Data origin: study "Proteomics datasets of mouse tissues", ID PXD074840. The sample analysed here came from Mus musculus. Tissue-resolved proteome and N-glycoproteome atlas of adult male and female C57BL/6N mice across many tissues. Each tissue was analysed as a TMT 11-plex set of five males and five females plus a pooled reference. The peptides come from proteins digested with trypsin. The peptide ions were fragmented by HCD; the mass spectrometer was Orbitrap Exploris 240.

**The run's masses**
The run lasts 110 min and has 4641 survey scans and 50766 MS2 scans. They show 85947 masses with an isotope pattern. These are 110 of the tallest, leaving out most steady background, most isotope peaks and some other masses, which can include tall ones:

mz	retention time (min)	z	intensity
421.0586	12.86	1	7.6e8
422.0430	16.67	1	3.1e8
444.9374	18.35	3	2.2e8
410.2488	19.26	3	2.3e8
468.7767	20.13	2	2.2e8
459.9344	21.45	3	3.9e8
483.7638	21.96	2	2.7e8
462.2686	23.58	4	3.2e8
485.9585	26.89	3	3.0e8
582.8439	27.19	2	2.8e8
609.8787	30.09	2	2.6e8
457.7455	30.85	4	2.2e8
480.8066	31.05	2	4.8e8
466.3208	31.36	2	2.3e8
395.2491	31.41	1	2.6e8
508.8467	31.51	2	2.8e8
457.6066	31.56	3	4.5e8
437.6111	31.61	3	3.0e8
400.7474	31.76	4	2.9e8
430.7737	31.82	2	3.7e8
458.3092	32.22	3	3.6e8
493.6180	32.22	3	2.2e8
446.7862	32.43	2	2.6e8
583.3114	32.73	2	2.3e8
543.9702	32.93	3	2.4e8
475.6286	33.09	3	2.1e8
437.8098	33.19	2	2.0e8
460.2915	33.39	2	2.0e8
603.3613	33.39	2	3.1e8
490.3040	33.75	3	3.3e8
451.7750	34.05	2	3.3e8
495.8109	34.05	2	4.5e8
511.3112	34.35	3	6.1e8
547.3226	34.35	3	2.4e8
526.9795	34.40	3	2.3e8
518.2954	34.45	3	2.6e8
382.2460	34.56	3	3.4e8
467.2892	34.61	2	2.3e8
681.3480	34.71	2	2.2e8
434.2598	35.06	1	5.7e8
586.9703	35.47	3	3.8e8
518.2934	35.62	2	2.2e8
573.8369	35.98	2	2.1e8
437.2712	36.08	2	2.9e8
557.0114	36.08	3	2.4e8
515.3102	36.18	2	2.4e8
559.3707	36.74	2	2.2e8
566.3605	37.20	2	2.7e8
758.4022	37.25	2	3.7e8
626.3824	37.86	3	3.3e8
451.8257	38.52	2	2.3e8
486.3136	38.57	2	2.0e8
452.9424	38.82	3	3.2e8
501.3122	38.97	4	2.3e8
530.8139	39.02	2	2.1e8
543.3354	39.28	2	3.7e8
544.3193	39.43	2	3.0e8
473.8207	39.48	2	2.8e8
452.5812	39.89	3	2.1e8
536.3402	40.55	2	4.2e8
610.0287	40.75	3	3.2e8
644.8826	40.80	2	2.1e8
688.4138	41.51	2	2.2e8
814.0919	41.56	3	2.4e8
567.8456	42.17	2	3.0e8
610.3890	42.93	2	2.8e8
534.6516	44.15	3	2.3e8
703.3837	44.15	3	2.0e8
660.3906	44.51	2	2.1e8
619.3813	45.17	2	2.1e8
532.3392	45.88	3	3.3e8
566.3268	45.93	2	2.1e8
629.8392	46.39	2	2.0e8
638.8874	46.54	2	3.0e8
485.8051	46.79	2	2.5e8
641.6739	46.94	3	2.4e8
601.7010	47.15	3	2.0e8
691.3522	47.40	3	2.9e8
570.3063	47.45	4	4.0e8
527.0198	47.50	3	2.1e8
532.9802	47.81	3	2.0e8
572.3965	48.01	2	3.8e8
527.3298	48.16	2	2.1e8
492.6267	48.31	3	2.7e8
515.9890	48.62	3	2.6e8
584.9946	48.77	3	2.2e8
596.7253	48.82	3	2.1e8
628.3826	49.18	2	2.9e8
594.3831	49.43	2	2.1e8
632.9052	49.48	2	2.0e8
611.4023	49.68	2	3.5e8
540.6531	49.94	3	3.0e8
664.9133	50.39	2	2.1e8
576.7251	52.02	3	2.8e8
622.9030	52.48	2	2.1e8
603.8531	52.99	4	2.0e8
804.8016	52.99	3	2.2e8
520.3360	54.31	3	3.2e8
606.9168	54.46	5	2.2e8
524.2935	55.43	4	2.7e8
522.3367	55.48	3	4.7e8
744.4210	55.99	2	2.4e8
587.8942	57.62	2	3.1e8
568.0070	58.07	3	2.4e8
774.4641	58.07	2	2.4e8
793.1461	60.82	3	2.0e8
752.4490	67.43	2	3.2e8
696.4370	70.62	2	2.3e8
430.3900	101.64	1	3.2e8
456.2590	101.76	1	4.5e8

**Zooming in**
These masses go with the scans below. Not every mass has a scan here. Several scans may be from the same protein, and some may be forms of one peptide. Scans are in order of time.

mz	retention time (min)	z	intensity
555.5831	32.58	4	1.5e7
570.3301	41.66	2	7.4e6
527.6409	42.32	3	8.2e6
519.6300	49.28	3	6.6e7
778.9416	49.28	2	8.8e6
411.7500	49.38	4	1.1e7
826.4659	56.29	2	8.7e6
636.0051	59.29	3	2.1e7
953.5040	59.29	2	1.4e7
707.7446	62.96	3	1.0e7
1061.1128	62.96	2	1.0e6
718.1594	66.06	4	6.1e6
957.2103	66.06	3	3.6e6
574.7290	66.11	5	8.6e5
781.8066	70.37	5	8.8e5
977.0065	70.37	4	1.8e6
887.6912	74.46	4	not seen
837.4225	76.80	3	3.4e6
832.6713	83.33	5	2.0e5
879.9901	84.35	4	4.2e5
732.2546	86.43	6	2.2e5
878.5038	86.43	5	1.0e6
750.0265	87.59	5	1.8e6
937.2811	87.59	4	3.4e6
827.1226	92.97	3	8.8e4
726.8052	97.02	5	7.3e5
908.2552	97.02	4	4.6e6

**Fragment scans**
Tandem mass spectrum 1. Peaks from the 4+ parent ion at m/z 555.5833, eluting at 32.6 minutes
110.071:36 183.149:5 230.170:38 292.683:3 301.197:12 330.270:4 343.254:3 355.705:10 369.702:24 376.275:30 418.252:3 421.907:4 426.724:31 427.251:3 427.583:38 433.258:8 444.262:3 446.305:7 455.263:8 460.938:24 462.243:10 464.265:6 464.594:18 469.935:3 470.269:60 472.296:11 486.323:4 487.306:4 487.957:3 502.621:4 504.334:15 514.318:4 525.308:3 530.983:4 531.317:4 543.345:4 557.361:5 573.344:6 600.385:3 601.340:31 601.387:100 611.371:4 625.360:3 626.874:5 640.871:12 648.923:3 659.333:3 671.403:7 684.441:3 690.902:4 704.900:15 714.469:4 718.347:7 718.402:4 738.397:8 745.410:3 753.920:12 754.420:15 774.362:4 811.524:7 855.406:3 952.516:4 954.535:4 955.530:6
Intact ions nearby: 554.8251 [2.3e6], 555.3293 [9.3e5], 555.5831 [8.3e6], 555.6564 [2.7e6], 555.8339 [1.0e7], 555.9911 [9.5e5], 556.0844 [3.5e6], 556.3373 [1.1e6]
Top hit: (tmt)-IEEHNAK(tmt)QPLPQK(tmt)
Posterior probability: 99%
Assignments:
* 110.071 = imm H
* 230.170 = intact tag
* 292.683 = y3-17(2+)
* 301.197 = y3(2+)
* 343.254 = b1
* 369.702 = b4(2+)
* 376.275 = y1
* 426.724 = b5(2+)
* 427.583 = b7(3+)
* 462.243 = b6(2+)
* 470.269 = b8(3+)
* 472.296 = b2
* 486.323 = y2-18
* 487.306 = y2-17
* 502.621 = b9(3+)
* 504.334 = y2
* 543.345 = NAK(tmt) internal
* 557.361 = AK(tmt)Q internal
* 573.344 = a3
* 601.340 = b3
* 601.387 = y3
* 640.871 = b7(2+)
* 648.923 = y7(2+)
* 671.403 = NAK(tmt)Q internal
* 684.441 = y8(2+)
* 704.900 = b8(2+)
* 714.469 = y4
* 738.397 = b4
* 811.524 = y5

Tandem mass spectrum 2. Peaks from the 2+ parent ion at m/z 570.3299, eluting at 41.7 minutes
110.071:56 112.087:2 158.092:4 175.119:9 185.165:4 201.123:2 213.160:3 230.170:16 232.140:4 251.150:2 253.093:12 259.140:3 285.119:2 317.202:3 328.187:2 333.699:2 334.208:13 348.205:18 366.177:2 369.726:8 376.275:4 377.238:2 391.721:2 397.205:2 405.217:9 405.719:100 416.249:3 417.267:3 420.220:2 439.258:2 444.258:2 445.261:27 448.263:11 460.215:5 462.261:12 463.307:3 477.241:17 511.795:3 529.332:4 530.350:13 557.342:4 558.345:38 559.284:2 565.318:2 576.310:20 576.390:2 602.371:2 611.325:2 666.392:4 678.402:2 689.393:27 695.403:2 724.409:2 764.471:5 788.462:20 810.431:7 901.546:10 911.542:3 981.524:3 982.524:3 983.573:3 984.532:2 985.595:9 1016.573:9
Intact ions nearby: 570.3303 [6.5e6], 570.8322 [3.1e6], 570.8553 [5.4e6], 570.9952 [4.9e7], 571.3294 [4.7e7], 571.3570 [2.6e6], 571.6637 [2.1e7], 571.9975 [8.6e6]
Top hit: (tmt)-WIHIEGR
Posterior probability: 95%
Assignments:
* 110.071 = imm H
* 112.087 = imm R-17
* 158.092 = y1-17
* 175.119 = y1
* 230.170 = intact tag
* 232.140 = y2
* 416.249 = b1
* 529.332 = b2
* 611.325 = y5
* 666.392 = b3
* 724.409 = y6
Probably co-isolated: (tmt)-SQIHDIVLVGGSTR/3 at m/z 571.00, with y4 420.220, b2 445.261, y5 477.241, b3 558.345, y6 576.310, y7 689.393, b4 695.403, y8 788.462, b5 810.431, y9 901.546, y10 1016.573

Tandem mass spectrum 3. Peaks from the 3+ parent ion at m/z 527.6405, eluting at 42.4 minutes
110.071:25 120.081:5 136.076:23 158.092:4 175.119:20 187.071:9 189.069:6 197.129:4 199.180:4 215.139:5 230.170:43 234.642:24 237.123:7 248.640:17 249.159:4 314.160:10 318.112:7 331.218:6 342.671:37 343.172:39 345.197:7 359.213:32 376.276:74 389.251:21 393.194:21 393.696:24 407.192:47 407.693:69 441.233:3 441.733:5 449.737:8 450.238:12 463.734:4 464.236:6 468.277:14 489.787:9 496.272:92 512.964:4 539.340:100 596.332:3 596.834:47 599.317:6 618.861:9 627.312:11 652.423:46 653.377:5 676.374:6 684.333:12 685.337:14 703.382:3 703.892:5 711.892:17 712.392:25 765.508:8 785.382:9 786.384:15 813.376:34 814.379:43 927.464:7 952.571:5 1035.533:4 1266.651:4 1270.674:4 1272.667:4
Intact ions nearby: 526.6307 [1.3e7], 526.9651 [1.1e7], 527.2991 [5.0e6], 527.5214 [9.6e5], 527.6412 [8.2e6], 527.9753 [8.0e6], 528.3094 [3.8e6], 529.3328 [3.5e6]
Top hit: (tmt)-DFEK(tmt)VDLTR
Posterior probability: 90%
Assignments:
* 120.081 = imm F
* 158.092 = y1-17
* 175.119 = y1
* 230.170 = intact tag
* 345.197 = b1
* 389.251 = y3
* 489.787 = b4(2+)
* 596.834 = b6(2+)
* 618.861 = y8(2+)
* 653.377 = b7(2+)
Probably co-isolated: (tmt)-EHMGEILYK(tmt)/3 at m/z 526.63, with y1 376.276, b2 496.272, y2 539.340, b3 627.312, y3 652.423, b4 684.333, y4 765.508, b5 813.376

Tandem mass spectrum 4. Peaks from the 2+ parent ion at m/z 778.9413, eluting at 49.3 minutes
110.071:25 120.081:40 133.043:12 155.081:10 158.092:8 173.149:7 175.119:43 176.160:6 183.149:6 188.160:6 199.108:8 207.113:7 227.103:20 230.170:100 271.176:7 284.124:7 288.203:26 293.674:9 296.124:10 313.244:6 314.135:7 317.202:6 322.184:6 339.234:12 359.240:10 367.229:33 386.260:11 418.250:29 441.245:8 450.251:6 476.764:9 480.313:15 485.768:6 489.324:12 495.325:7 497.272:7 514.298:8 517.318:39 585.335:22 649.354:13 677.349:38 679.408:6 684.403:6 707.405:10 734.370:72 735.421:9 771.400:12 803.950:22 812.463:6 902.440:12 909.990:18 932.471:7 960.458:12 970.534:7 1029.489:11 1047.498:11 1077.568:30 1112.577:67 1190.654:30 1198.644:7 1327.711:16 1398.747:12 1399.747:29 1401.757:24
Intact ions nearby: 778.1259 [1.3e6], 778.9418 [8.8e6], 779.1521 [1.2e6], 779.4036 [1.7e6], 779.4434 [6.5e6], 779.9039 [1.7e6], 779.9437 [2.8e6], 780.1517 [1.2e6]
Top hit: (tmt)-HLGFQSAVEALR
Posterior probability: 99%
Assignments:
* 110.071 = imm H
* 120.081 = imm F
* 158.092 = y1-17
* 175.119 = y1
* 230.170 = intact tag
* 271.176 = y2-17
* 288.203 = y2
* 339.234 = a1
* 359.240 = y3
* 367.229 = b1
* 441.245 = b6-18(2+)
* 450.251 = b6(2+)
* 476.764 = b7-18(2+)
* 480.313 = b2
* 485.768 = b7(2+)
* 684.403 = b4
* 812.463 = b5
* 970.534 = b7
* 1077.568 = y10
* 1190.654 = y11
* 1198.644 = b9
Probably co-isolated: (tmt)-STVC(cam)GPESFTPDHK(tmt)PLMGEAPELR/4 at m/z 779.15, with b2 418.250, y4 514.298, b3 517.318, y5 585.335, b4 677.349, b5 734.370, y7 771.400, y8 902.440, b8 1047.498, y10 1112.577

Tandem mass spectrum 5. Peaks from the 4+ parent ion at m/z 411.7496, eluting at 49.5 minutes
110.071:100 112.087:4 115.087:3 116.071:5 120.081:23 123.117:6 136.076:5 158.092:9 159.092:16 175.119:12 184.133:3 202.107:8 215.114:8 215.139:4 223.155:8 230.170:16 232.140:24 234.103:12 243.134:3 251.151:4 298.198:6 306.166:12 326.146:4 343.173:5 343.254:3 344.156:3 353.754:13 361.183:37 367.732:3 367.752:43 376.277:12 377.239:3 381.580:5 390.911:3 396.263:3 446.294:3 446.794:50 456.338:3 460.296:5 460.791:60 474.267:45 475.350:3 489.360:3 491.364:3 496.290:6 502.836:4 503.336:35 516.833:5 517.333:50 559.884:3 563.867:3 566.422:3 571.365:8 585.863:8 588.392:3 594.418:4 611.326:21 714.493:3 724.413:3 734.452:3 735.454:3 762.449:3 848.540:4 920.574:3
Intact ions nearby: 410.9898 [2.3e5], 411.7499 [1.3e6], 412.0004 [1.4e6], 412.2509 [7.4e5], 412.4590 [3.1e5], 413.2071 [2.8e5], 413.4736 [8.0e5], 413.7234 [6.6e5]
Relative to scan 2, this peptide measures about 504.32 Da heavier. The peaks in common include that scan's y1, y2, y5 and y6. Shifted by that mass: scan 2's b1 to 920.574 (b3 here).
Top hit: (tmt)-FK(tmt)WIHIEGR
Posterior probability: 99%
Assignments:
* 110.071 = imm H
* 112.087 = imm R-17
* 120.081 = imm F
* 158.092 = y1-17
* 159.092 = imm W
* 175.119 = y1
* 215.114 = y2-17
* 215.139 = IE-28 internal
* 223.155 = IH-28 internal
* 230.170 = intact tag
* 232.140 = y2
* 243.134 = IE internal
* 251.151 = IH internal
* 306.166 = y5(2+)
* 343.173 = y3-18
* 344.156 = y3-17
* 361.183 = y3
* 367.752 = b2(2+)
* 377.239 = b1
* 390.911 = b5(3+)
* 460.791 = b3(2+)
* 474.267 = y4
* 517.333 = b4(2+)
* 585.863 = b5(2+)
* 611.326 = y5
* 724.413 = y6
* 920.574 = b3

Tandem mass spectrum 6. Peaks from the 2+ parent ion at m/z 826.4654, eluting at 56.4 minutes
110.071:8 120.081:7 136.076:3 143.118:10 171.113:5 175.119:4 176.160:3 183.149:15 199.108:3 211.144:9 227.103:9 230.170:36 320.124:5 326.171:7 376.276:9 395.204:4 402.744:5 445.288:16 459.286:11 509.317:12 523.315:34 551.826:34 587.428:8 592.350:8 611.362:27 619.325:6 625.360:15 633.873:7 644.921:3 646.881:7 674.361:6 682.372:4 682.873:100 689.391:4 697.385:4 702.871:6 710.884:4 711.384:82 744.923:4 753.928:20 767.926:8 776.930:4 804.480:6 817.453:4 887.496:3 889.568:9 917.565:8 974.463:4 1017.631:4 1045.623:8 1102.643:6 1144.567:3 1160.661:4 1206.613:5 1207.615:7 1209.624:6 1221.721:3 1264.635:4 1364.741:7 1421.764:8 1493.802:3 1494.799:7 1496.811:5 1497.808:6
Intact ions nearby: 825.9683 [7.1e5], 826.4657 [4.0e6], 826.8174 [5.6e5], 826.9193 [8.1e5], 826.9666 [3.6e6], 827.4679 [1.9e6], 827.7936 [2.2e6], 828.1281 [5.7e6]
Top hit: (tmt)-K(tmt)C(cam)GLQGFDGIV
Posterior probability: 99%
Assignments:
* 120.081 = imm F
* 143.118 = GL-28 internal
* 171.113 = GL internal
* 230.170 = intact tag
* 320.124 = GFD internal
* 523.315 = b5(2+)
* 551.826 = b6(2+)
* 587.428 = b1
* 625.360 = b7(2+)
* 674.361 = b8-17(2+)
* 682.873 = b8(2+)
* 702.871 = b9-17(2+)
* 711.384 = b9(2+)
* 767.926 = b10(2+)
* 804.480 = b3
* 817.453 = prec-18(2+)
* 889.568 = a4
* 917.565 = b4
* 1017.631 = a5
* 1045.623 = b5
* 1102.643 = b6
* 1364.741 = b8
* 1421.764 = b9

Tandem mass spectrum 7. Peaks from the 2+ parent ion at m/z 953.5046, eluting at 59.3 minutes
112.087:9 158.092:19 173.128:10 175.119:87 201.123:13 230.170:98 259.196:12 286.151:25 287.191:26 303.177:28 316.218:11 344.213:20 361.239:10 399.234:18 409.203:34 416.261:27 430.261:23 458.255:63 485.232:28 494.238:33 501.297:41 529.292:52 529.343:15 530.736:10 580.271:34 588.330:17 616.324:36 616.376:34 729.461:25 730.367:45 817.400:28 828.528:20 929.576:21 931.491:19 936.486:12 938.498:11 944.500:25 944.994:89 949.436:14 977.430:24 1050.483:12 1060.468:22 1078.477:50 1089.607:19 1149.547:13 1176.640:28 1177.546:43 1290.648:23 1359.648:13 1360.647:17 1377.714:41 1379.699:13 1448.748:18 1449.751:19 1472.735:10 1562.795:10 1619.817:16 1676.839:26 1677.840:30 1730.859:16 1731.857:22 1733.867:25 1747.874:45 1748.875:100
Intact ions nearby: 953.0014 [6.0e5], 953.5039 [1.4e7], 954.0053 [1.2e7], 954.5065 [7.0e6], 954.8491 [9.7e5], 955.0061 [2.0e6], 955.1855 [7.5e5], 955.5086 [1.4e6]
Top hit: (tmt)-GGNASNSC(cam)TVLSLLGAR
Posterior probability: 99%
Assignments:
* 112.087 = imm R-17
* 158.092 = y1-17
* 173.128 = TV-28 internal
* 175.119 = y1
* 201.123 = TV internal
* 230.170 = intact tag
* 259.196 = a1
* 286.151 = y3-17
* 287.191 = b1
* 303.177 = y3
* 316.218 = a2
* 344.213 = b2
* 399.234 = y4-17
* 416.261 = y4
* 430.261 = a3
* 458.255 = b3
* 501.297 = a4
* 529.292 = b4
* 529.343 = y5
* 588.330 = a5
* 616.324 = b5
* 616.376 = y6
* 729.461 = y7
* 730.367 = b6
* 817.400 = b7
* 828.528 = y8
* 929.576 = y9
* 944.500 = prec-18(2+)
* 944.994 = prec-17(2+)
* 949.436 = a8
* 977.430 = b8
* 1050.483 = a9
* 1060.468 = b9-18
* 1078.477 = b9
* 1089.607 = y10
* 1149.547 = a10
* 1176.640 = y11
* 1177.546 = b10
* 1359.648 = b12-18
* 1360.647 = b12-17
* 1377.714 = y13
* 1448.748 = y14
* 1449.751 = y14 iso1
* 1472.735 = b13-18
* 1562.795 = y15
* 1619.817 = y16

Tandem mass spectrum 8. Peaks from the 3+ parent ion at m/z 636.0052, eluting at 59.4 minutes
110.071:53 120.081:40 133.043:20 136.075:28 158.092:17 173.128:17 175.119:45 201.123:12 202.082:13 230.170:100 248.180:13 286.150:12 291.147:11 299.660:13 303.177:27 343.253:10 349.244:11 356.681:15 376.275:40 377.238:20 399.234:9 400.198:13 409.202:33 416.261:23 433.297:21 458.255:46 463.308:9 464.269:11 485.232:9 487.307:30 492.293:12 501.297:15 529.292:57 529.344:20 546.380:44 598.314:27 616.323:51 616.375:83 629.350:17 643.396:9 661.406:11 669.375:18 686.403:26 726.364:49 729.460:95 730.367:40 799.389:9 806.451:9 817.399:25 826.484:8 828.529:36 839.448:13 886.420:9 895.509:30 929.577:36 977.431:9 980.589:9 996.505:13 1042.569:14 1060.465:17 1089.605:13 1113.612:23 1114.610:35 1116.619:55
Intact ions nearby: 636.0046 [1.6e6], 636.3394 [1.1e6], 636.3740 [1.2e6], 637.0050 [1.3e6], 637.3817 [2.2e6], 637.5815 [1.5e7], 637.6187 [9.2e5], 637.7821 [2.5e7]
The same neutral mass as scan 7, at another charge and at about the same time. The peaks in common include that scan's y3, y4, y5, y6, y7, y8, y9 and y10.
Top hit: (tmt)-GGNASNSC(cam)TVLSLLGAR
Posterior probability: 99%
Assignments:
* 133.043 = imm C(cam)
* 158.092 = y1-17
* 173.128 = TV-28 internal
* 175.119 = y1
* 201.123 = TV internal
* 202.082 = SN internal
* 230.170 = intact tag
* 286.150 = y3-17
* 303.177 = y3
* 399.234 = y4-17
* 416.261 = y4
* 458.255 = b3
* 501.297 = a4
* 529.292 = b4
* 529.344 = y5
* 598.314 = b5-18
* 616.323 = b5
* 616.375 = y6
* 729.460 = y7
* 730.367 = b6
* 799.389 = b7-18
* 817.399 = b7
* 828.529 = y8
* 929.577 = y9
* 977.431 = b8
* 1060.465 = b9-18
* 1089.605 = y10

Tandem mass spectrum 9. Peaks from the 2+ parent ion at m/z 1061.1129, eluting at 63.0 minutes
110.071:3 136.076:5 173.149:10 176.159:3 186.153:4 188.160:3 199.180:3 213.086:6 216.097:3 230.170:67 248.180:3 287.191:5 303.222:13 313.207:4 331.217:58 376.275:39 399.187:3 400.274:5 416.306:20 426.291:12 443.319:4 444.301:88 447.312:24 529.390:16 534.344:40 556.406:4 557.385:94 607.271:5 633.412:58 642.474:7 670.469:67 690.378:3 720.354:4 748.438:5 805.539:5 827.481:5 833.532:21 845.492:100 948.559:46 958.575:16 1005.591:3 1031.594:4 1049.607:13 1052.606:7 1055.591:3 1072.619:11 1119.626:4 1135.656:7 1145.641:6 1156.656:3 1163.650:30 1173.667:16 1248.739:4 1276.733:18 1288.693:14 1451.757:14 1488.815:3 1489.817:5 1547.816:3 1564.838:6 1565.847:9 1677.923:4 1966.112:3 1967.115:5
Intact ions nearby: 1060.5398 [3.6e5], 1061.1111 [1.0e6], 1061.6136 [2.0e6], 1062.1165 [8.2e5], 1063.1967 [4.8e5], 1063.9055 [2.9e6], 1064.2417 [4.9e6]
Top hit: (tmt)-TIILYDTNLPDVSAK(tmt)
Posterior probability: 99%
Assignments:
* 136.076 = imm Y
* 213.086 = PD internal
* 216.097 = TN internal
* 230.170 = intact tag
* 303.222 = a1
* 331.217 = b1
* 376.275 = y1
* 399.187 = PDVS internal
* 416.306 = a2
* 426.291 = b2-18
* 444.301 = b2
* 447.312 = y2
* 529.390 = a3
* 534.344 = y3
* 557.385 = b3
* 633.412 = y4
* 642.474 = a4
* 670.469 = b4
* 748.438 = y5
* 805.539 = a5
* 827.481 = y6-18
* 833.532 = b5
* 845.492 = y6
* 948.559 = b6
* 958.575 = y7
* 1031.594 = b7-18
* 1049.607 = b7
* 1052.606 = prec-17(2+)
* 1055.591 = y8-17
* 1072.619 = y8
* 1135.656 = a8
* 1145.641 = b8-18
* 1163.650 = b8
* 1173.667 = y9
* 1248.739 = a9
* 1276.733 = b9
* 1288.693 = y10
* 1451.757 = y11
* 1488.815 = b11
* 1489.817 = b11 iso1
* 1547.816 = y12-17
* 1564.838 = y12
* 1565.847 = y12 iso1
* 1677.923 = y13

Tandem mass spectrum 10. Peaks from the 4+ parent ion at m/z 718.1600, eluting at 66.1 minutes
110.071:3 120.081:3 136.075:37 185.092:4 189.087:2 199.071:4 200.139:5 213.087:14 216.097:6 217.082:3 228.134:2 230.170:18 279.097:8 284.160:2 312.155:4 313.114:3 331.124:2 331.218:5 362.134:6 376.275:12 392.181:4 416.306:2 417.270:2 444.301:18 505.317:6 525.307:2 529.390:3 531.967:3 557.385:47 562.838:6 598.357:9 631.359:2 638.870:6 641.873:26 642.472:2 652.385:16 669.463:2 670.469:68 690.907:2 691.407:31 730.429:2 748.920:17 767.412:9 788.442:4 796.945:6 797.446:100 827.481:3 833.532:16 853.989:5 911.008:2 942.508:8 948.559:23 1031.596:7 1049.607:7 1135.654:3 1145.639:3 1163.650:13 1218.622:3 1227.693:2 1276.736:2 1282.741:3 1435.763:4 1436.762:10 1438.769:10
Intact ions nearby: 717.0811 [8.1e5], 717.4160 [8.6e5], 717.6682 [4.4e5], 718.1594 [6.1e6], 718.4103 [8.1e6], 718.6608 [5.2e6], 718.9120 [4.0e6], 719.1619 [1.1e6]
Against scan 9, the neutral mass is about 748.40 Da heavier. The peaks in common include scan 9's b3, b4, b5, b6, b7, b8, b9 and y1. Moved by the same mass: that scan's y3 to 1282.741 (y7 here).
Top hit: (tmt)-TIILYDTNLPDVSAK(tmt)DFEK(tmt)
Posterior probability: 99%
Assignments:
* 120.081 = imm F
* 136.075 = imm Y
* 185.092 = PD-28 internal
* 189.087 = DT-28 internal
* 199.071 = DT-18 internal
* 200.139 = NL-28 internal
* 213.087 = PD internal
* 216.097 = TN internal
* 217.082 = DT internal
* 228.134 = NL internal
* 230.170 = intact tag
* 279.097 = YD internal
* 312.155 = PDV internal
* 313.114 = DTN-18 internal
* 331.124 = DTN internal
* 331.218 = b1
* 376.275 = y1
* 392.181 = LYD internal
* 416.306 = a2
* 444.301 = b2
* 505.317 = y2
* 529.390 = a3
* 531.967 = y10(3+)
* 557.385 = b3
* 562.838 = y5(2+)
* 598.357 = y6(2+)
* 631.359 = SAK(tmt)D internal
* 641.873 = y7(2+)
* 642.472 = a4
* 652.385 = y3
* 670.469 = b4
* 691.407 = y8(2+)
* 748.920 = y9(2+)
* 767.412 = y4
* 788.442 = y10-18(2+)
* 797.446 = y10(2+)
* 827.481 = PDVSAK(tmt) internal
* 833.532 = b5
* 853.989 = y11(2+)
* 911.008 = y12(2+)
* 948.559 = b6
* 1031.596 = b7-18
* 1049.607 = b7
* 1135.654 = a8
* 1145.639 = b8-18
* 1163.650 = b8
* 1276.736 = b9
* 1282.741 = y7

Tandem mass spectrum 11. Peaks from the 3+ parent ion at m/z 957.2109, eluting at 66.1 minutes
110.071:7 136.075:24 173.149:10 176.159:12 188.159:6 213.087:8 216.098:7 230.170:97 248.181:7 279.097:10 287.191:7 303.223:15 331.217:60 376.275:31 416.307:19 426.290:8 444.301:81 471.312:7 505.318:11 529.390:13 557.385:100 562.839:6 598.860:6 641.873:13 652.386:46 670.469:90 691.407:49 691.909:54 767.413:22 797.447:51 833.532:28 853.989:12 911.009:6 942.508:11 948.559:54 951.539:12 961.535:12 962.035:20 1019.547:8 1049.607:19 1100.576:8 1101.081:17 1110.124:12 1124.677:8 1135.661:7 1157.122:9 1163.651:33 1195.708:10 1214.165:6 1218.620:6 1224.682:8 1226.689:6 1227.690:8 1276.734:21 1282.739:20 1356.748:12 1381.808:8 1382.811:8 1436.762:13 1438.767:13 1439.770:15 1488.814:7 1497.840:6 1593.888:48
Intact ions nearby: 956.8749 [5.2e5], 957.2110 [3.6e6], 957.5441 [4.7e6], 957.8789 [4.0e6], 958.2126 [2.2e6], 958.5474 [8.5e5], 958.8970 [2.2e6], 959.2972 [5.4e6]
The same neutral mass as scan 10, in a different charge state and at about the same time. Recurring here: that scan's y4, y5(2+), y7, y7(2+), y8(2+), y10(2+), y11(2+) and y12(2+).
Top hit: (tmt)-TIILYDTNLPDVSAK(tmt)DFEK(tmt)
Posterior probability: 99%
Assignments:
* 136.075 = imm Y
* 213.087 = PD internal
* 216.098 = TN internal
* 230.170 = intact tag
* 279.097 = YD internal
* 303.223 = a1
* 331.217 = b1
* 376.275 = y1
* 416.307 = a2
* 426.290 = b2-18
* 444.301 = b2
* 505.318 = y2
* 529.390 = a3
* 557.385 = b3
* 562.839 = y5(2+)
* 641.873 = y7(2+)
* 652.386 = y3
* 670.469 = b4
* 691.407 = y8(2+)
* 691.909 = y8(2+) iso1
* 767.413 = y4
* 797.447 = y10(2+)
* 833.532 = b5
* 853.989 = y11(2+)
* 911.009 = y12(2+)
* 948.559 = b6
* 951.539 = prec-17(3+)
* 961.535 = y13(2+)
* 962.035 = y13(2+) iso1
* 1049.607 = b7
* 1100.576 = y15(2+)
* 1101.081 = y15(2+) iso1
* 1124.677 = y5
* 1135.661 = a8
* 1157.122 = y16(2+)
* 1163.651 = b8
* 1195.708 = y6
* 1276.734 = b9
* 1282.739 = y7
* 1356.748 = b10-17
* 1381.808 = y8
* 1382.811 = y8 iso1
* 1488.814 = b11
* 1593.888 = y10

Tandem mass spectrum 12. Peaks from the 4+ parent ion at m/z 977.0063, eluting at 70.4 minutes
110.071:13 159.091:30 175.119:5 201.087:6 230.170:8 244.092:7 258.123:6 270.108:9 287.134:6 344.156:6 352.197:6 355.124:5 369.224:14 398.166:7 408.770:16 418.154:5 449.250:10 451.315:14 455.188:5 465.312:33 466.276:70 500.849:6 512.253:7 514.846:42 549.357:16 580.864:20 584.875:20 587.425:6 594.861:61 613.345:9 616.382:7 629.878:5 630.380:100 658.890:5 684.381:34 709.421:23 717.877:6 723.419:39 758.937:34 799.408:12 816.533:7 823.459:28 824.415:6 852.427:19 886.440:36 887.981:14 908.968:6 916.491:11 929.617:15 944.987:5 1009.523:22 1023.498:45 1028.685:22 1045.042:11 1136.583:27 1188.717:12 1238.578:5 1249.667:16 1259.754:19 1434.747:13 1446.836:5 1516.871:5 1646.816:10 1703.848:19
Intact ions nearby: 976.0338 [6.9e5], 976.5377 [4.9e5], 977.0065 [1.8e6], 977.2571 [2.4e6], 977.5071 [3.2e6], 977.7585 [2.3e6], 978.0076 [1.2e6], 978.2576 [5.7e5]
Top hit: (tmt)-K(tmt)GATLVC(cam)AWAEEGADALGPDGQLLHSDAFPPPR
Posterior probability: 99%
Assignments:
* 110.071 = imm H
* 159.091 = imm W
* 175.119 = y1
* 201.087 = AE internal
* 230.170 = intact tag
* 244.092 = GAD internal
* 258.123 = AW internal
* 270.108 = GPD internal
* 352.197 = y3-17
* 369.224 = y3
* 398.166 = PDGQ internal
* 408.770 = b4(2+)
* 418.154 = C(cam)AW internal
* 449.250 = y4-17
* 465.312 = b5(2+)
* 466.276 = y4
* 512.253 = y9(2+)
* 514.846 = b6(2+)
* 587.425 = b1
* 594.861 = b7(2+)
* 613.345 = y5
* 630.380 = b8(2+)
* 684.381 = y6
* 717.877 = y13(2+)
* 723.419 = b9(2+)
* 758.937 = b10(2+)
* 799.408 = y7
* 816.533 = b4
* 823.459 = b11(2+)
* 852.427 = y16(2+)
* 886.440 = y8
* 887.981 = b12(2+)
* 908.968 = y17(2+)
* 916.491 = b13(2+)
* 929.617 = b5
* 1009.523 = b15(2+)
* 1023.498 = y9
* 1028.685 = b6
* 1045.042 = b16(2+)
* 1136.583 = y10
* 1188.717 = b7
* 1249.667 = y11
* 1259.754 = b8
* 1434.747 = y13
* 1516.871 = b10
* 1646.816 = y15
* 1703.848 = y16

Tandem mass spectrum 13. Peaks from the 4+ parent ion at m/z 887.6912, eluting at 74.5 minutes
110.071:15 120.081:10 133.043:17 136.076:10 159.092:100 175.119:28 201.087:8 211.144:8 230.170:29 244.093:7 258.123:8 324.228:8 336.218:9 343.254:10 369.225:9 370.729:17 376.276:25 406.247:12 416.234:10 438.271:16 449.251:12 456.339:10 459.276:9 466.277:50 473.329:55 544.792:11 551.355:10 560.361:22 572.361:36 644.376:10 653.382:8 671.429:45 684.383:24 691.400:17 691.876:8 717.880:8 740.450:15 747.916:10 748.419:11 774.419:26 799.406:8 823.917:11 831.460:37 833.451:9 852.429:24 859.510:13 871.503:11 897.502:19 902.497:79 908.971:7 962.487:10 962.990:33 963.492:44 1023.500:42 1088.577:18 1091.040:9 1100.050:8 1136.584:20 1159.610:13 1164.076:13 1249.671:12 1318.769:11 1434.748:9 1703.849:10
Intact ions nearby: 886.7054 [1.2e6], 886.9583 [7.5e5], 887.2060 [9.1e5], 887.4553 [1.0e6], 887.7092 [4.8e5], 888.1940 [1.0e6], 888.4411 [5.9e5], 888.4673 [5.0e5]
Compared with scan 12, the neutral mass is about 357.26 Da lighter. Shared peaks include scan 12's y9, y10, y11, y13, y13(2+), y16, y16(2+) and y17(2+). Shifted by that mass: that scan's b4 to 459.276 (b3 here), b5 to 572.361 (b4 here), b6 to 671.429 (b5 here), b7 to 831.460 (b6 here), b8 to 902.497 (b7 here).
Top hit: (tmt)-GATLVC(cam)AWAEEGADALGPDGQLLHSDAFPPPR
Posterior probability: 99%
Assignments:
* 110.071 = imm H
* 120.081 = imm F
* 133.043 = imm C(cam)
* 159.092 = imm W
* 175.119 = y1
* 201.087 = AE internal
* 230.170 = intact tag
* 244.093 = GAD internal
* 258.123 = AW internal
* 369.225 = y3
* 449.251 = y4-17
* 459.276 = b3
* 466.277 = y4
* 572.361 = b4
* 671.429 = b5
* 684.383 = y6
* 717.880 = y13(2+)
* 799.406 = y7
* 823.917 = y15(2+)
* 831.460 = b6
* 852.429 = y16(2+)
* 902.497 = b7
* 908.971 = y17(2+)
* 1023.500 = y9
* 1088.577 = b8
* 1136.584 = y10
* 1159.610 = b9
* 1249.671 = y11
* 1434.748 = y13
* 1703.849 = y16

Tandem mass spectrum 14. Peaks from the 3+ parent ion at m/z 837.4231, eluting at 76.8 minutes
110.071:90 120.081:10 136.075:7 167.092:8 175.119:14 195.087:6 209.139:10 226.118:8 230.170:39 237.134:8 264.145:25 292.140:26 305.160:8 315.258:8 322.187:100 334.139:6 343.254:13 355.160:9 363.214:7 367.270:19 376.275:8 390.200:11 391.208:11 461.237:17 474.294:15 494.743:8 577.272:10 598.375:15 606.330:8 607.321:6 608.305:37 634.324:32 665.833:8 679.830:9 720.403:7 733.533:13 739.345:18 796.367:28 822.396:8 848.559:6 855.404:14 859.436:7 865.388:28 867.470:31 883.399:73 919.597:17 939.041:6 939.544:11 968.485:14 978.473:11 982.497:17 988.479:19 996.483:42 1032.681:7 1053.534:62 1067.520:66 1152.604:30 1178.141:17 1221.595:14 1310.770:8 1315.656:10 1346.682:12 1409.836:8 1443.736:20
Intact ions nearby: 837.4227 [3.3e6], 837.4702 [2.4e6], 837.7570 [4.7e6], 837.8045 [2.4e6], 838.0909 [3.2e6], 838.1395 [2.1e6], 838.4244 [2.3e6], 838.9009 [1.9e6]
Top hit: (tmt)-C(cam)AFMGSLAPGHVADFLVADFR
Posterior probability: 99%
Assignments:
* 110.071 = imm H
* 120.081 = imm F
* 167.092 = GH-28 internal
* 175.119 = y1
* 195.087 = GH internal
* 209.139 = HV-28 internal
* 226.118 = APG internal
* 230.170 = intact tag
* 237.134 = HV internal
* 292.140 = PGH internal
* 305.160 = y2-17
* 322.187 = y2
* 334.139 = ADF internal
* 390.200 = b1
* 391.208 = PGHV internal
* 461.237 = b2
* 577.272 = PGHVAD internal
* 607.321 = y5
* 608.305 = b3
* 679.830 = b11(2+)
* 720.403 = y6
* 739.345 = b4
* 796.367 = b5
* 822.396 = b14(2+)
* 855.404 = a6
* 865.388 = b6-18
* 867.470 = y7
* 883.399 = b6
* 968.485 = a7
* 978.473 = b7-18
* 982.497 = y8
* 996.483 = b7
* 1053.534 = y9
* 1067.520 = b8
* 1152.604 = y10
* 1221.595 = b10
* 1346.682 = y12
* 1443.736 = y13
Probably co-isolated: (tmt)-LMC(cam)PQEIVDYIADK(tmt)K(tmt)/3 at m/z 837.47, with y1 376.275, b2 474.294, b3 634.324, y2 733.533, y3 848.559, b5 859.436, y4 919.597, b6 988.479, y5 1032.681, y7 1310.770, b9 1315.656, y8 1409.836

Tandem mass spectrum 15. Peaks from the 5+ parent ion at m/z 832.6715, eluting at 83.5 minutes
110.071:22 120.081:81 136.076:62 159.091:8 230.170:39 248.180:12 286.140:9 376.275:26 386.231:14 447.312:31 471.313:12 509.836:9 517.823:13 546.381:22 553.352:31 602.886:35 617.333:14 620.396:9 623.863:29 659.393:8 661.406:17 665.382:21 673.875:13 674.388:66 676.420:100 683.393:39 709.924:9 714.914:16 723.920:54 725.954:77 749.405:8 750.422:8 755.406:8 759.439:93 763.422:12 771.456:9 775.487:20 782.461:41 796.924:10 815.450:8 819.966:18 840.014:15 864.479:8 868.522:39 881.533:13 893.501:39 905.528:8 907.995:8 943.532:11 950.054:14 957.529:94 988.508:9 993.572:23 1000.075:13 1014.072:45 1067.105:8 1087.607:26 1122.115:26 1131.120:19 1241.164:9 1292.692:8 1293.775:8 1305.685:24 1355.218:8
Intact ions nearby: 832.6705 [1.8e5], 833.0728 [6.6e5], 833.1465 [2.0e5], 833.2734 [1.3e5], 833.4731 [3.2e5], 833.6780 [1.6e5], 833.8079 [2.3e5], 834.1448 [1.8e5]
Top hit: VSVEIEK(tmt)PREELFQLFSYGEVVFVSK(tmt)DVAK(tmt)
Posterior probability: 99%
Assignments:
* 120.081 = imm F
* 136.076 = imm Y
* 230.170 = intact tag
* 286.140 = GEV internal
* 376.275 = y1
* 447.312 = y2
* 509.836 = y5(2+)
* 546.381 = y3
* 553.352 = y6(2+)
* 602.886 = y7(2+)
* 659.393 = VSK(tmt)D internal
* 661.406 = y4
* 676.420 = y8(2+)
* 725.954 = y9(2+)
* 763.422 = b11(2+)
* 775.487 = y10(2+)
* 819.966 = b12(2+)
* 840.014 = y11(2+)
* 868.522 = y12(2+)
* 893.501 = b13(2+)
* 950.054 = y13(2+)
* 957.529 = b14(2+)
* 993.572 = y14(2+)
* 1014.072 = b15(2+)
* 1067.105 = y15(2+)
* 1087.607 = b16(2+)
* 1122.115 = b17-18(2+)
* 1131.120 = b17(2+)
* 1241.164 = b19(2+)
* 1305.685 = b20(2+)
* 1355.218 = b21(2+)

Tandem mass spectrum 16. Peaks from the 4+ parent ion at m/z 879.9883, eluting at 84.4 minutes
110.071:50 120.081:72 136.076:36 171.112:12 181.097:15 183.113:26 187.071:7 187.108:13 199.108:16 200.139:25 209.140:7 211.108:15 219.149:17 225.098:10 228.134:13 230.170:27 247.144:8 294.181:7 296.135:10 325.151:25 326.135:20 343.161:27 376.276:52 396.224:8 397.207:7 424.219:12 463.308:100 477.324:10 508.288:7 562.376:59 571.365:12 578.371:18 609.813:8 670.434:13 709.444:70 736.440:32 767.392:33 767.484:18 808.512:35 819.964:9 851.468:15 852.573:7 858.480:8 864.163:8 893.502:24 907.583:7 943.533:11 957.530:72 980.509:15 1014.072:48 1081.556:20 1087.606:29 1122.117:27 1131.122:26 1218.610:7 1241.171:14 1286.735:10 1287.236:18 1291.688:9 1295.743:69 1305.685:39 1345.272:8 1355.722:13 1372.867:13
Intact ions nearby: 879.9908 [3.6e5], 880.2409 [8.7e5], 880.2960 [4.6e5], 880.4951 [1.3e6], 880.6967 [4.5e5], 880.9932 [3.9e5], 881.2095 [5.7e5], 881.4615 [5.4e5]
Relative to scan 15, this peptide measures about 642.40 Da lighter. Shared peaks include scan 15's b13(2+), b14(2+), b15(2+), b16(2+), b17(2+), b19(2+), b20(2+) and y1.
Top hit: VSVEIEK(tmt)PREELFQLFSYGEVVFVSK(tmt)
Posterior probability: 99%
Assignments:
* 120.081 = imm F
* 136.076 = imm Y
* 187.071 = GE internal
* 187.108 = b2
* 219.149 = VF-28 internal
* 230.170 = intact tag
* 247.144 = VF internal
* 376.276 = y1
* 397.207 = b4-18
* 463.308 = y2
* 562.376 = y3
* 709.444 = y4
* 808.512 = y5
* 819.964 = b12(2+)
* 893.502 = b13(2+)
* 907.583 = y6
* 957.530 = b14(2+)
* 1014.072 = b15(2+)
* 1087.606 = b16(2+)
* 1122.117 = b17-18(2+)
* 1131.122 = b17(2+)
* 1241.171 = b19(2+)
* 1305.685 = b20(2+)

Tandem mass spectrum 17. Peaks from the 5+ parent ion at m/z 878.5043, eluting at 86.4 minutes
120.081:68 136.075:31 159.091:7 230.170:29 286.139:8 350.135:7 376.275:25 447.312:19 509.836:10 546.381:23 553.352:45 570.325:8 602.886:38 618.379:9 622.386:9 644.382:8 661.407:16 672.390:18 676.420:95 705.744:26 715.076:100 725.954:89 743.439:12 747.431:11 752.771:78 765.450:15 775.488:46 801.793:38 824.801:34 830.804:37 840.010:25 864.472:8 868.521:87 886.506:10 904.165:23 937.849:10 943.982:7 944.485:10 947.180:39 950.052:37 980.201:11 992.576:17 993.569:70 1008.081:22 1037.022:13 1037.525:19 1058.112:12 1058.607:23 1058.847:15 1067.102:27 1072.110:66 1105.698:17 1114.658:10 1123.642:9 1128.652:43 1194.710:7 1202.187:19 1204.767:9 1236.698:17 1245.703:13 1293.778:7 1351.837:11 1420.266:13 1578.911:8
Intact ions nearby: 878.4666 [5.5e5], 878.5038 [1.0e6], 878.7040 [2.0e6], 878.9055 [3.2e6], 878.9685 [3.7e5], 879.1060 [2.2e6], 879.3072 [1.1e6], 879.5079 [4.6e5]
Against scan 15, the neutral mass is about 229.16 Da heavier. Recurring here: that scan's y8(2+), y9(2+), y10(2+), y11(2+), y12(2+), y13(2+), y14(2+) and y15(2+). Shifted by that mass, divided by the ion's charge: that scan's b13(2+) to 1008.081, b14(2+) to 1072.110, b15(2+) to 1128.652, b16(2+) to 1202.187, b17(2+) to 1245.703.
Top hit: (tmt)-VSVEIEK(tmt)PREELFQLFSYGEVVFVSK(tmt)DVAK(tmt)
Posterior probability: 99%
Assignments:
* 120.081 = imm F
* 136.075 = imm Y
* 230.170 = intact tag
* 286.139 = GEV internal
* 350.135 = YGE internal
* 376.275 = y1
* 447.312 = y2
* 509.836 = y5(2+)
* 546.381 = y3
* 553.352 = y6(2+)
* 602.886 = y7(2+)
* 622.386 = b7(2+)
* 644.382 = b4
* 661.407 = y4
* 672.390 = b13(3+)
* 676.420 = y8(2+)
* 715.076 = b14(3+)
* 725.954 = y9(2+)
* 752.771 = b15(3+)
* 775.488 = y10(2+)
* 801.793 = b16(3+)
* 830.804 = b17(3+)
* 840.010 = y11(2+)
* 868.521 = y12(2+)
* 886.506 = b6
* 904.165 = b19(3+)
* 947.180 = b20(3+)
* 950.052 = y13(2+)
* 980.201 = b21(3+)
* 993.569 = y14(2+)
* 1008.081 = b13(2+)
* 1067.102 = y15(2+)
* 1072.110 = b14(2+)
* 1105.698 = y6
* 1123.642 = y16(2+)
* 1128.652 = b15(2+)
* 1202.187 = b16(2+)
* 1204.767 = y7
* 1236.698 = b17-18(2+)
* 1245.703 = b17(2+)
* 1351.837 = y8
* 1420.266 = b20(2+)

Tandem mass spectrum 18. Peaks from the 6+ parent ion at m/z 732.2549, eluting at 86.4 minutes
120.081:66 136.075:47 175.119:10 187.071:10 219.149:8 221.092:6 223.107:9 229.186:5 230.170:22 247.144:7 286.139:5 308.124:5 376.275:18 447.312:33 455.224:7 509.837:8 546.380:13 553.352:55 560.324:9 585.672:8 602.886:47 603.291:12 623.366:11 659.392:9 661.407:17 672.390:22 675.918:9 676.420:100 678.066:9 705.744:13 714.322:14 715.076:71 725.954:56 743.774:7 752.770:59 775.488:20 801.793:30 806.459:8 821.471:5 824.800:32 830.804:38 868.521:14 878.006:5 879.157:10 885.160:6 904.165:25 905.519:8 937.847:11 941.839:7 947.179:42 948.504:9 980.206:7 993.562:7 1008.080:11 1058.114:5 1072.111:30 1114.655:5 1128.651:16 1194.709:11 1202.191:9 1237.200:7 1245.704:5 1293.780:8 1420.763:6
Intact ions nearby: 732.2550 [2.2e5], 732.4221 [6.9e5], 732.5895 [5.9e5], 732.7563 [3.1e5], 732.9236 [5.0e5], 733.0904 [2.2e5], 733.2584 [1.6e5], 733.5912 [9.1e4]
The same neutral mass as scan 17, in a different charge state and at about the same time. The peaks in common include scan 17's y5(2+), y6(2+), y7(2+), y8(2+), y9(2+), y10(2+), y12(2+) and y14(2+).
Top hit: (tmt)-VSVEIEK(tmt)PREELFQLFSYGEVVFVSK(tmt)DVAK(tmt)
Posterior probability: 99%
Assignments:
* 120.081 = imm F
* 136.075 = imm Y
* 187.071 = GE internal
* 219.149 = VF-28 internal
* 221.092 = YG internal
* 230.170 = intact tag
* 247.144 = VF internal
* 286.139 = GEV internal
* 308.124 = SYG internal
* 376.275 = y1
* 447.312 = y2
* 509.837 = y5(2+)
* 546.380 = y3
* 553.352 = y6(2+)
* 560.324 = SK(tmt)D internal
* 585.672 = b11(3+)
* 602.886 = y7(2+)
* 623.366 = b12(3+)
* 659.392 = VSK(tmt)D internal
* 661.407 = y4
* 672.390 = b13(3+)
* 676.420 = y8(2+)
* 715.076 = b14(3+)
* 725.954 = y9(2+)
* 752.770 = b15(3+)
* 775.488 = y10(2+)
* 801.793 = b16(3+)
* 830.804 = b17(3+)
* 868.521 = y12(2+)
* 878.006 = b11(2+)
* 885.160 = b18(3+)
* 904.165 = b19(3+)
* 947.179 = b20(3+)
* 980.206 = b21(3+)
* 993.562 = y14(2+)
* 1008.080 = b13(2+)
* 1072.111 = b14(2+)
* 1128.651 = b15(2+)
* 1202.191 = b16(2+)
* 1237.200 = b17-17(2+)
* 1245.704 = b17(2+)

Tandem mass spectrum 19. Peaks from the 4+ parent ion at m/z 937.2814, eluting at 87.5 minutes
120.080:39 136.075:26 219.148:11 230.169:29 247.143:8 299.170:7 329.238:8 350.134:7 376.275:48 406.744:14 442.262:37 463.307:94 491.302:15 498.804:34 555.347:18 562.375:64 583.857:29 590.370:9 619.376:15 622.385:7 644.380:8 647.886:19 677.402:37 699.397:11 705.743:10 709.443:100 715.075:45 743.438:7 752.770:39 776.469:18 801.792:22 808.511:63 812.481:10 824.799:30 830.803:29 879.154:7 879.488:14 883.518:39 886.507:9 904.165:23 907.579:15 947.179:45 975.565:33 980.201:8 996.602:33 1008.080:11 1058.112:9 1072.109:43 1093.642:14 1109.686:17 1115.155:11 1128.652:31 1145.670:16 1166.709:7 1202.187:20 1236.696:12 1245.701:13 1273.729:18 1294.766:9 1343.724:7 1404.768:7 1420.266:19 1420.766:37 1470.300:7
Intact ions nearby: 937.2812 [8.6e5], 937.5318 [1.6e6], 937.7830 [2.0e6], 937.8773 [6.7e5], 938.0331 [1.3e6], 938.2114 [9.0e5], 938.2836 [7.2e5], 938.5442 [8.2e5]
Compared with scan 16, this peptide measures about 229.17 Da heavier. The peaks in common include that scan's y1, y2, y3, y4, y5 and y6. Shifted by that mass, divided by the ion's charge: scan 16's b13(2+) to 1008.080, b14(2+) to 1072.109, b15(2+) to 1128.652, b16(2+) to 1202.187, b17(2+) to 1245.701.
Top hit: (tmt)-VSVEIEK(tmt)PREELFQLFSYGEVVFVSK(tmt)
Posterior probability: 99%
Assignments:
* 120.080 = imm F
* 136.075 = imm Y
* 219.148 = VF-28 internal
* 230.169 = intact tag
* 247.143 = VF internal
* 329.238 = b1
* 350.134 = YGE internal
* 376.275 = y1
* 463.307 = y2
* 562.375 = y3
* 622.385 = b7(2+)
* 644.380 = b4
* 709.443 = y4
* 715.075 = b14(3+)
* 752.770 = b15(3+)
* 801.792 = b16(3+)
* 808.511 = y5
* 830.803 = b17(3+)
* 886.507 = b6
* 904.165 = b19(3+)
* 907.579 = y6
* 947.179 = b20(3+)
* 980.201 = b21(3+)
* 1008.080 = b13(2+)
* 1072.109 = b14(2+)
* 1093.642 = y8
* 1128.652 = b15(2+)
* 1202.187 = b16(2+)
* 1236.696 = b17-18(2+)
* 1245.701 = b17(2+)
* 1420.266 = b20(2+)
* 1420.766 = b20(2+) iso1

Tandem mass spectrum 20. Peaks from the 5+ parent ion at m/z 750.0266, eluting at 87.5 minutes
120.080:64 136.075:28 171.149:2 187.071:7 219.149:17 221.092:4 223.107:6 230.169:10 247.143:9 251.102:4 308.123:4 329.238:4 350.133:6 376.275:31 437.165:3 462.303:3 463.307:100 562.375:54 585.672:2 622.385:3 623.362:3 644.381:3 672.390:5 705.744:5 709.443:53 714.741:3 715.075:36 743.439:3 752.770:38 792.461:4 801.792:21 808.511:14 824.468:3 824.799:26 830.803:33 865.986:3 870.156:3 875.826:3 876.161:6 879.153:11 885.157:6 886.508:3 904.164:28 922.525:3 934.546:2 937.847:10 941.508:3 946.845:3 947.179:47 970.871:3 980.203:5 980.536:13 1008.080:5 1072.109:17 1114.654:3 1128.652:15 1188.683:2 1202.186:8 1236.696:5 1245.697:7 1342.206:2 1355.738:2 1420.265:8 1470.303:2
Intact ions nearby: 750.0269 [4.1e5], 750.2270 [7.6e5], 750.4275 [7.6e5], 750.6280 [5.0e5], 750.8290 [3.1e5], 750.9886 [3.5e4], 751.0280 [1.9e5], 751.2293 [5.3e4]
Same neutral mass as scan 19, at another charge and at about the same time. Recurring here: scan 19's b20(2+), b20(3+), b21(3+), y1, y2, y3, y4 and y5.
Top hit: (tmt)-VSVEIEK(tmt)PREELFQLFSYGEVVFVSK(tmt)
Posterior probability: 99%
Assignments:
* 120.080 = imm F
* 136.075 = imm Y
* 187.071 = GE internal
* 219.149 = VF-28 internal
* 221.092 = YG internal
* 223.107 = SY-28 internal
* 230.169 = intact tag
* 247.143 = VF internal
* 251.102 = SY internal
* 308.123 = SYG internal
* 329.238 = b1
* 350.133 = YGE internal
* 376.275 = y1
* 437.165 = SYGE internal
* 463.307 = y2
* 562.375 = y3
* 585.672 = b11(3+)
* 622.385 = b7(2+)
* 623.362 = b12(3+)
* 644.381 = b4
* 672.390 = b13(3+)
* 709.443 = y4
* 715.075 = b14(3+)
* 752.770 = b15(3+)
* 801.792 = b16(3+)
* 808.511 = y5
* 830.803 = b17(3+)
* 885.157 = b18(3+)
* 886.508 = b6
* 904.164 = b19(3+)
* 934.546 = b12(2+)
* 947.179 = b20(3+)
* 980.203 = b21(3+)
* 980.536 = b21(3+) iso1
* 1008.080 = b13(2+)
* 1072.109 = b14(2+)
* 1128.652 = b15(2+)
* 1202.186 = b16(2+)
* 1236.696 = b17-18(2+)
* 1245.697 = b17(2+)
* 1355.738 = b19(2+)
* 1420.265 = b20(2+)

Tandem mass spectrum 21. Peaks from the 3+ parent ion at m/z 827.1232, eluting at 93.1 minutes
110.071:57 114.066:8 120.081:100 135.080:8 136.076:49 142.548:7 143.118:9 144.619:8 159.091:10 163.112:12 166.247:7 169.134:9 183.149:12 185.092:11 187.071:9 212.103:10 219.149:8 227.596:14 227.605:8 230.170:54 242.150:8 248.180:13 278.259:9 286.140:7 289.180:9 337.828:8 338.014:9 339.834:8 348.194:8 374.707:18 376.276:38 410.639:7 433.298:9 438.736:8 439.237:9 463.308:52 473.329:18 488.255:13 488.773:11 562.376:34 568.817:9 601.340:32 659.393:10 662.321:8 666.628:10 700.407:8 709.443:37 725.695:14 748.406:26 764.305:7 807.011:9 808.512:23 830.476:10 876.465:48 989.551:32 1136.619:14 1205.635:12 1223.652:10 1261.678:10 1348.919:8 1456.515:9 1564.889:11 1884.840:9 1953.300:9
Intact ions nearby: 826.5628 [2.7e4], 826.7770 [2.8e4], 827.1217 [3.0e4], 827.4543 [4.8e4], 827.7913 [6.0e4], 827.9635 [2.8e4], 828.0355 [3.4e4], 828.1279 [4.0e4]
Relative to scan 16, this peptide measures about 1037.58 Da lighter. The peaks in common include scan 16's y1, y2, y3, y4 and y5.
Top hit: (tmt)-EELFQLFSYGEVVFVSK(tmt)
Posterior probability: 99%
Assignments:
* 120.081 = imm F
* 136.076 = imm Y
* 187.071 = GE internal
* 230.170 = intact tag
* 242.150 = QL internal
* 286.140 = GEV internal
* 348.194 = LFS internal
* 376.276 = y1
* 463.308 = y2
* 488.255 = b2
* 562.376 = y3
* 601.340 = b3
* 709.443 = y4
* 748.406 = b4
* 808.512 = y5
* 876.465 = b5
* 989.551 = b6
* 1136.619 = b7
* 1205.635 = b8-18
* 1223.652 = b8

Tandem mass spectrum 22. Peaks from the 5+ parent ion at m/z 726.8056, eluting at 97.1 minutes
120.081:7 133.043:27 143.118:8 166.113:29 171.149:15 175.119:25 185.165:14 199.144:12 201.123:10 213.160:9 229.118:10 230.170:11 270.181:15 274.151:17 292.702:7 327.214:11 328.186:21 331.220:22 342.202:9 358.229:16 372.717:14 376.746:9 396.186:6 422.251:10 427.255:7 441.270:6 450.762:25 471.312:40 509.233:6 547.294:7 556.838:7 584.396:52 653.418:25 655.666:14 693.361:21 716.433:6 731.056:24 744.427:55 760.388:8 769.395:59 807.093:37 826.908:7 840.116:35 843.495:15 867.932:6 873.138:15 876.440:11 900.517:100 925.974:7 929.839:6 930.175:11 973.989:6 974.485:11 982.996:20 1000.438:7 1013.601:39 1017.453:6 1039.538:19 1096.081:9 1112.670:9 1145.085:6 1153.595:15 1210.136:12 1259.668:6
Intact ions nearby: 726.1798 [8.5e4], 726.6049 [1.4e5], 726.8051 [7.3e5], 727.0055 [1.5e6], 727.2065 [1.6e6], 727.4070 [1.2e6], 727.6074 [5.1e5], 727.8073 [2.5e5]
Top hit: (tmt)-QILC(cam)VGLVVLDIINVVDK(tmt)YPEEDTDRR
Posterior probability: 99%
Assignments:
* 133.043 = imm C(cam)
* 166.113 = y2(2+)
* 171.149 = VV-28 internal
* 175.119 = y1
* 185.165 = LV-28 internal
* 199.144 = VV internal
* 201.123 = LD-28 internal
* 213.160 = LV internal
* 229.118 = LD internal
* 230.170 = intact tag
* 270.181 = VGL internal
* 274.151 = y4(2+)
* 328.186 = VLD internal
* 331.220 = y2
* 342.202 = LDI internal
* 358.229 = b1
* 396.186 = y6(2+)
* 427.255 = VVLD internal
* 441.270 = VLDI internal
* 471.312 = b2
* 509.233 = y8(2+)
* 547.294 = y4
* 584.396 = b3
* 655.666 = y14(3+)
* 693.361 = y15(3+)
* 716.433 = a4
* 731.056 = y16(3+)
* 744.427 = b4
* 760.388 = y10-18(2+)
* 769.395 = y10(2+)
* 807.093 = y18(3+)
* 826.908 = y11(2+)
* 840.116 = y19(3+)
* 843.495 = b5
* 867.932 = y12-17(2+)
* 873.138 = y20(3+)
* 876.440 = y12(2+)
* 900.517 = b6
* 925.974 = y13(2+)
* 929.839 = y22(3+)
* 930.175 = y22(3+) iso1
* 973.989 = y14-18(2+)
* 974.485 = y14-17(2+)
* 982.996 = y14(2+)
* 1000.438 = y8-17
* 1013.601 = b7
* 1017.453 = y8
* 1039.538 = y15(2+)
* 1096.081 = y16(2+)
* 1112.670 = b8
* 1145.085 = y17-17(2+)
* 1153.595 = y17(2+)
* 1210.136 = y18(2+)
* 1259.668 = y19(2+)

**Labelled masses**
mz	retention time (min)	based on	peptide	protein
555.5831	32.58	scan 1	(tmt)-IEEHNAK(tmt)QPLPQK(tmt)	Khk
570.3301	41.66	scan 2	(tmt)-WIHIEGR	Khk
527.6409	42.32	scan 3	(tmt)-DFEK(tmt)VDLTR	Khk
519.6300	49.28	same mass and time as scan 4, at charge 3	(tmt)-HLGFQSAVEALR	a variant or close relative of Khk
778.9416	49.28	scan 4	(tmt)-HLGFQSAVEALR	a variant or close relative of Khk
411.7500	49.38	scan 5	(tmt)-FK(tmt)WIHIEGR	Khk
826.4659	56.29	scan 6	(tmt)-K(tmt)C(cam)GLQGFDGIV	Khk
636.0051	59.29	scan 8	(tmt)-GGNASNSC(cam)TVLSLLGAR	Khk
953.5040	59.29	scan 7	(tmt)-GGNASNSC(cam)TVLSLLGAR	Khk
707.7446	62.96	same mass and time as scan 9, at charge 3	(tmt)-TIILYDTNLPDVSAK(tmt)	Khk
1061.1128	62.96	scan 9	(tmt)-TIILYDTNLPDVSAK(tmt)	Khk
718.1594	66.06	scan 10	(tmt)-TIILYDTNLPDVSAK(tmt)DFEK(tmt)	Khk
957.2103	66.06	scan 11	(tmt)-TIILYDTNLPDVSAK(tmt)DFEK(tmt)	Khk
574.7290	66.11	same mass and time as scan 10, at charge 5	(tmt)-TIILYDTNLPDVSAK(tmt)DFEK(tmt)	Khk
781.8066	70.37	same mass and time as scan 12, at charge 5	(tmt)-K(tmt)GATLVC(cam)AWAEEGADALGPDGQLLHSDAFPPPR	Khk
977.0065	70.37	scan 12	(tmt)-K(tmt)GATLVC(cam)AWAEEGADALGPDGQLLHSDAFPPPR	Khk
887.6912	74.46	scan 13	(tmt)-GATLVC(cam)AWAEEGADALGPDGQLLHSDAFPPPR	Khk
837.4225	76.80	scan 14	(tmt)-C(cam)AFMGSLAPGHVADFLVADFR	Khk
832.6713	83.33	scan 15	VSVEIEK(tmt)PREELFQLFSYGEVVFVSK(tmt)DVAK(tmt)	Khk
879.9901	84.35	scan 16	VSVEIEK(tmt)PREELFQLFSYGEVVFVSK(tmt)	Khk
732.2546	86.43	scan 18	(tmt)-VSVEIEK(tmt)PREELFQLFSYGEVVFVSK(tmt)DVAK(tmt)	Khk
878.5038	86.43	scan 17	(tmt)-VSVEIEK(tmt)PREELFQLFSYGEVVFVSK(tmt)DVAK(tmt)	Khk
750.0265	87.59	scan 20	(tmt)-VSVEIEK(tmt)PREELFQLFSYGEVVFVSK(tmt)	Khk
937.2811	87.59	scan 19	(tmt)-VSVEIEK(tmt)PREELFQLFSYGEVVFVSK(tmt)	Khk
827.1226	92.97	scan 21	(tmt)-EELFQLFSYGEVVFVSK(tmt)	Khk
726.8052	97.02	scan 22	(tmt)-QILC(cam)VGLVVLDIINVVDK(tmt)YPEEDTDRR	Khk
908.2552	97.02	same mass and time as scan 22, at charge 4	(tmt)-QILC(cam)VGLVVLDIINVVDK(tmt)YPEEDTDRR	Khk

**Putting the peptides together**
- Scans 1, 2, 3, 4, 5, 6, 7, 8, 9, 10, 11, 12, 13, 14, 15, 16, 17, 18, 19, 20, 21 and 22: 16 peptides of Ketohexokinase (Khk, P97328) or of its close relatives.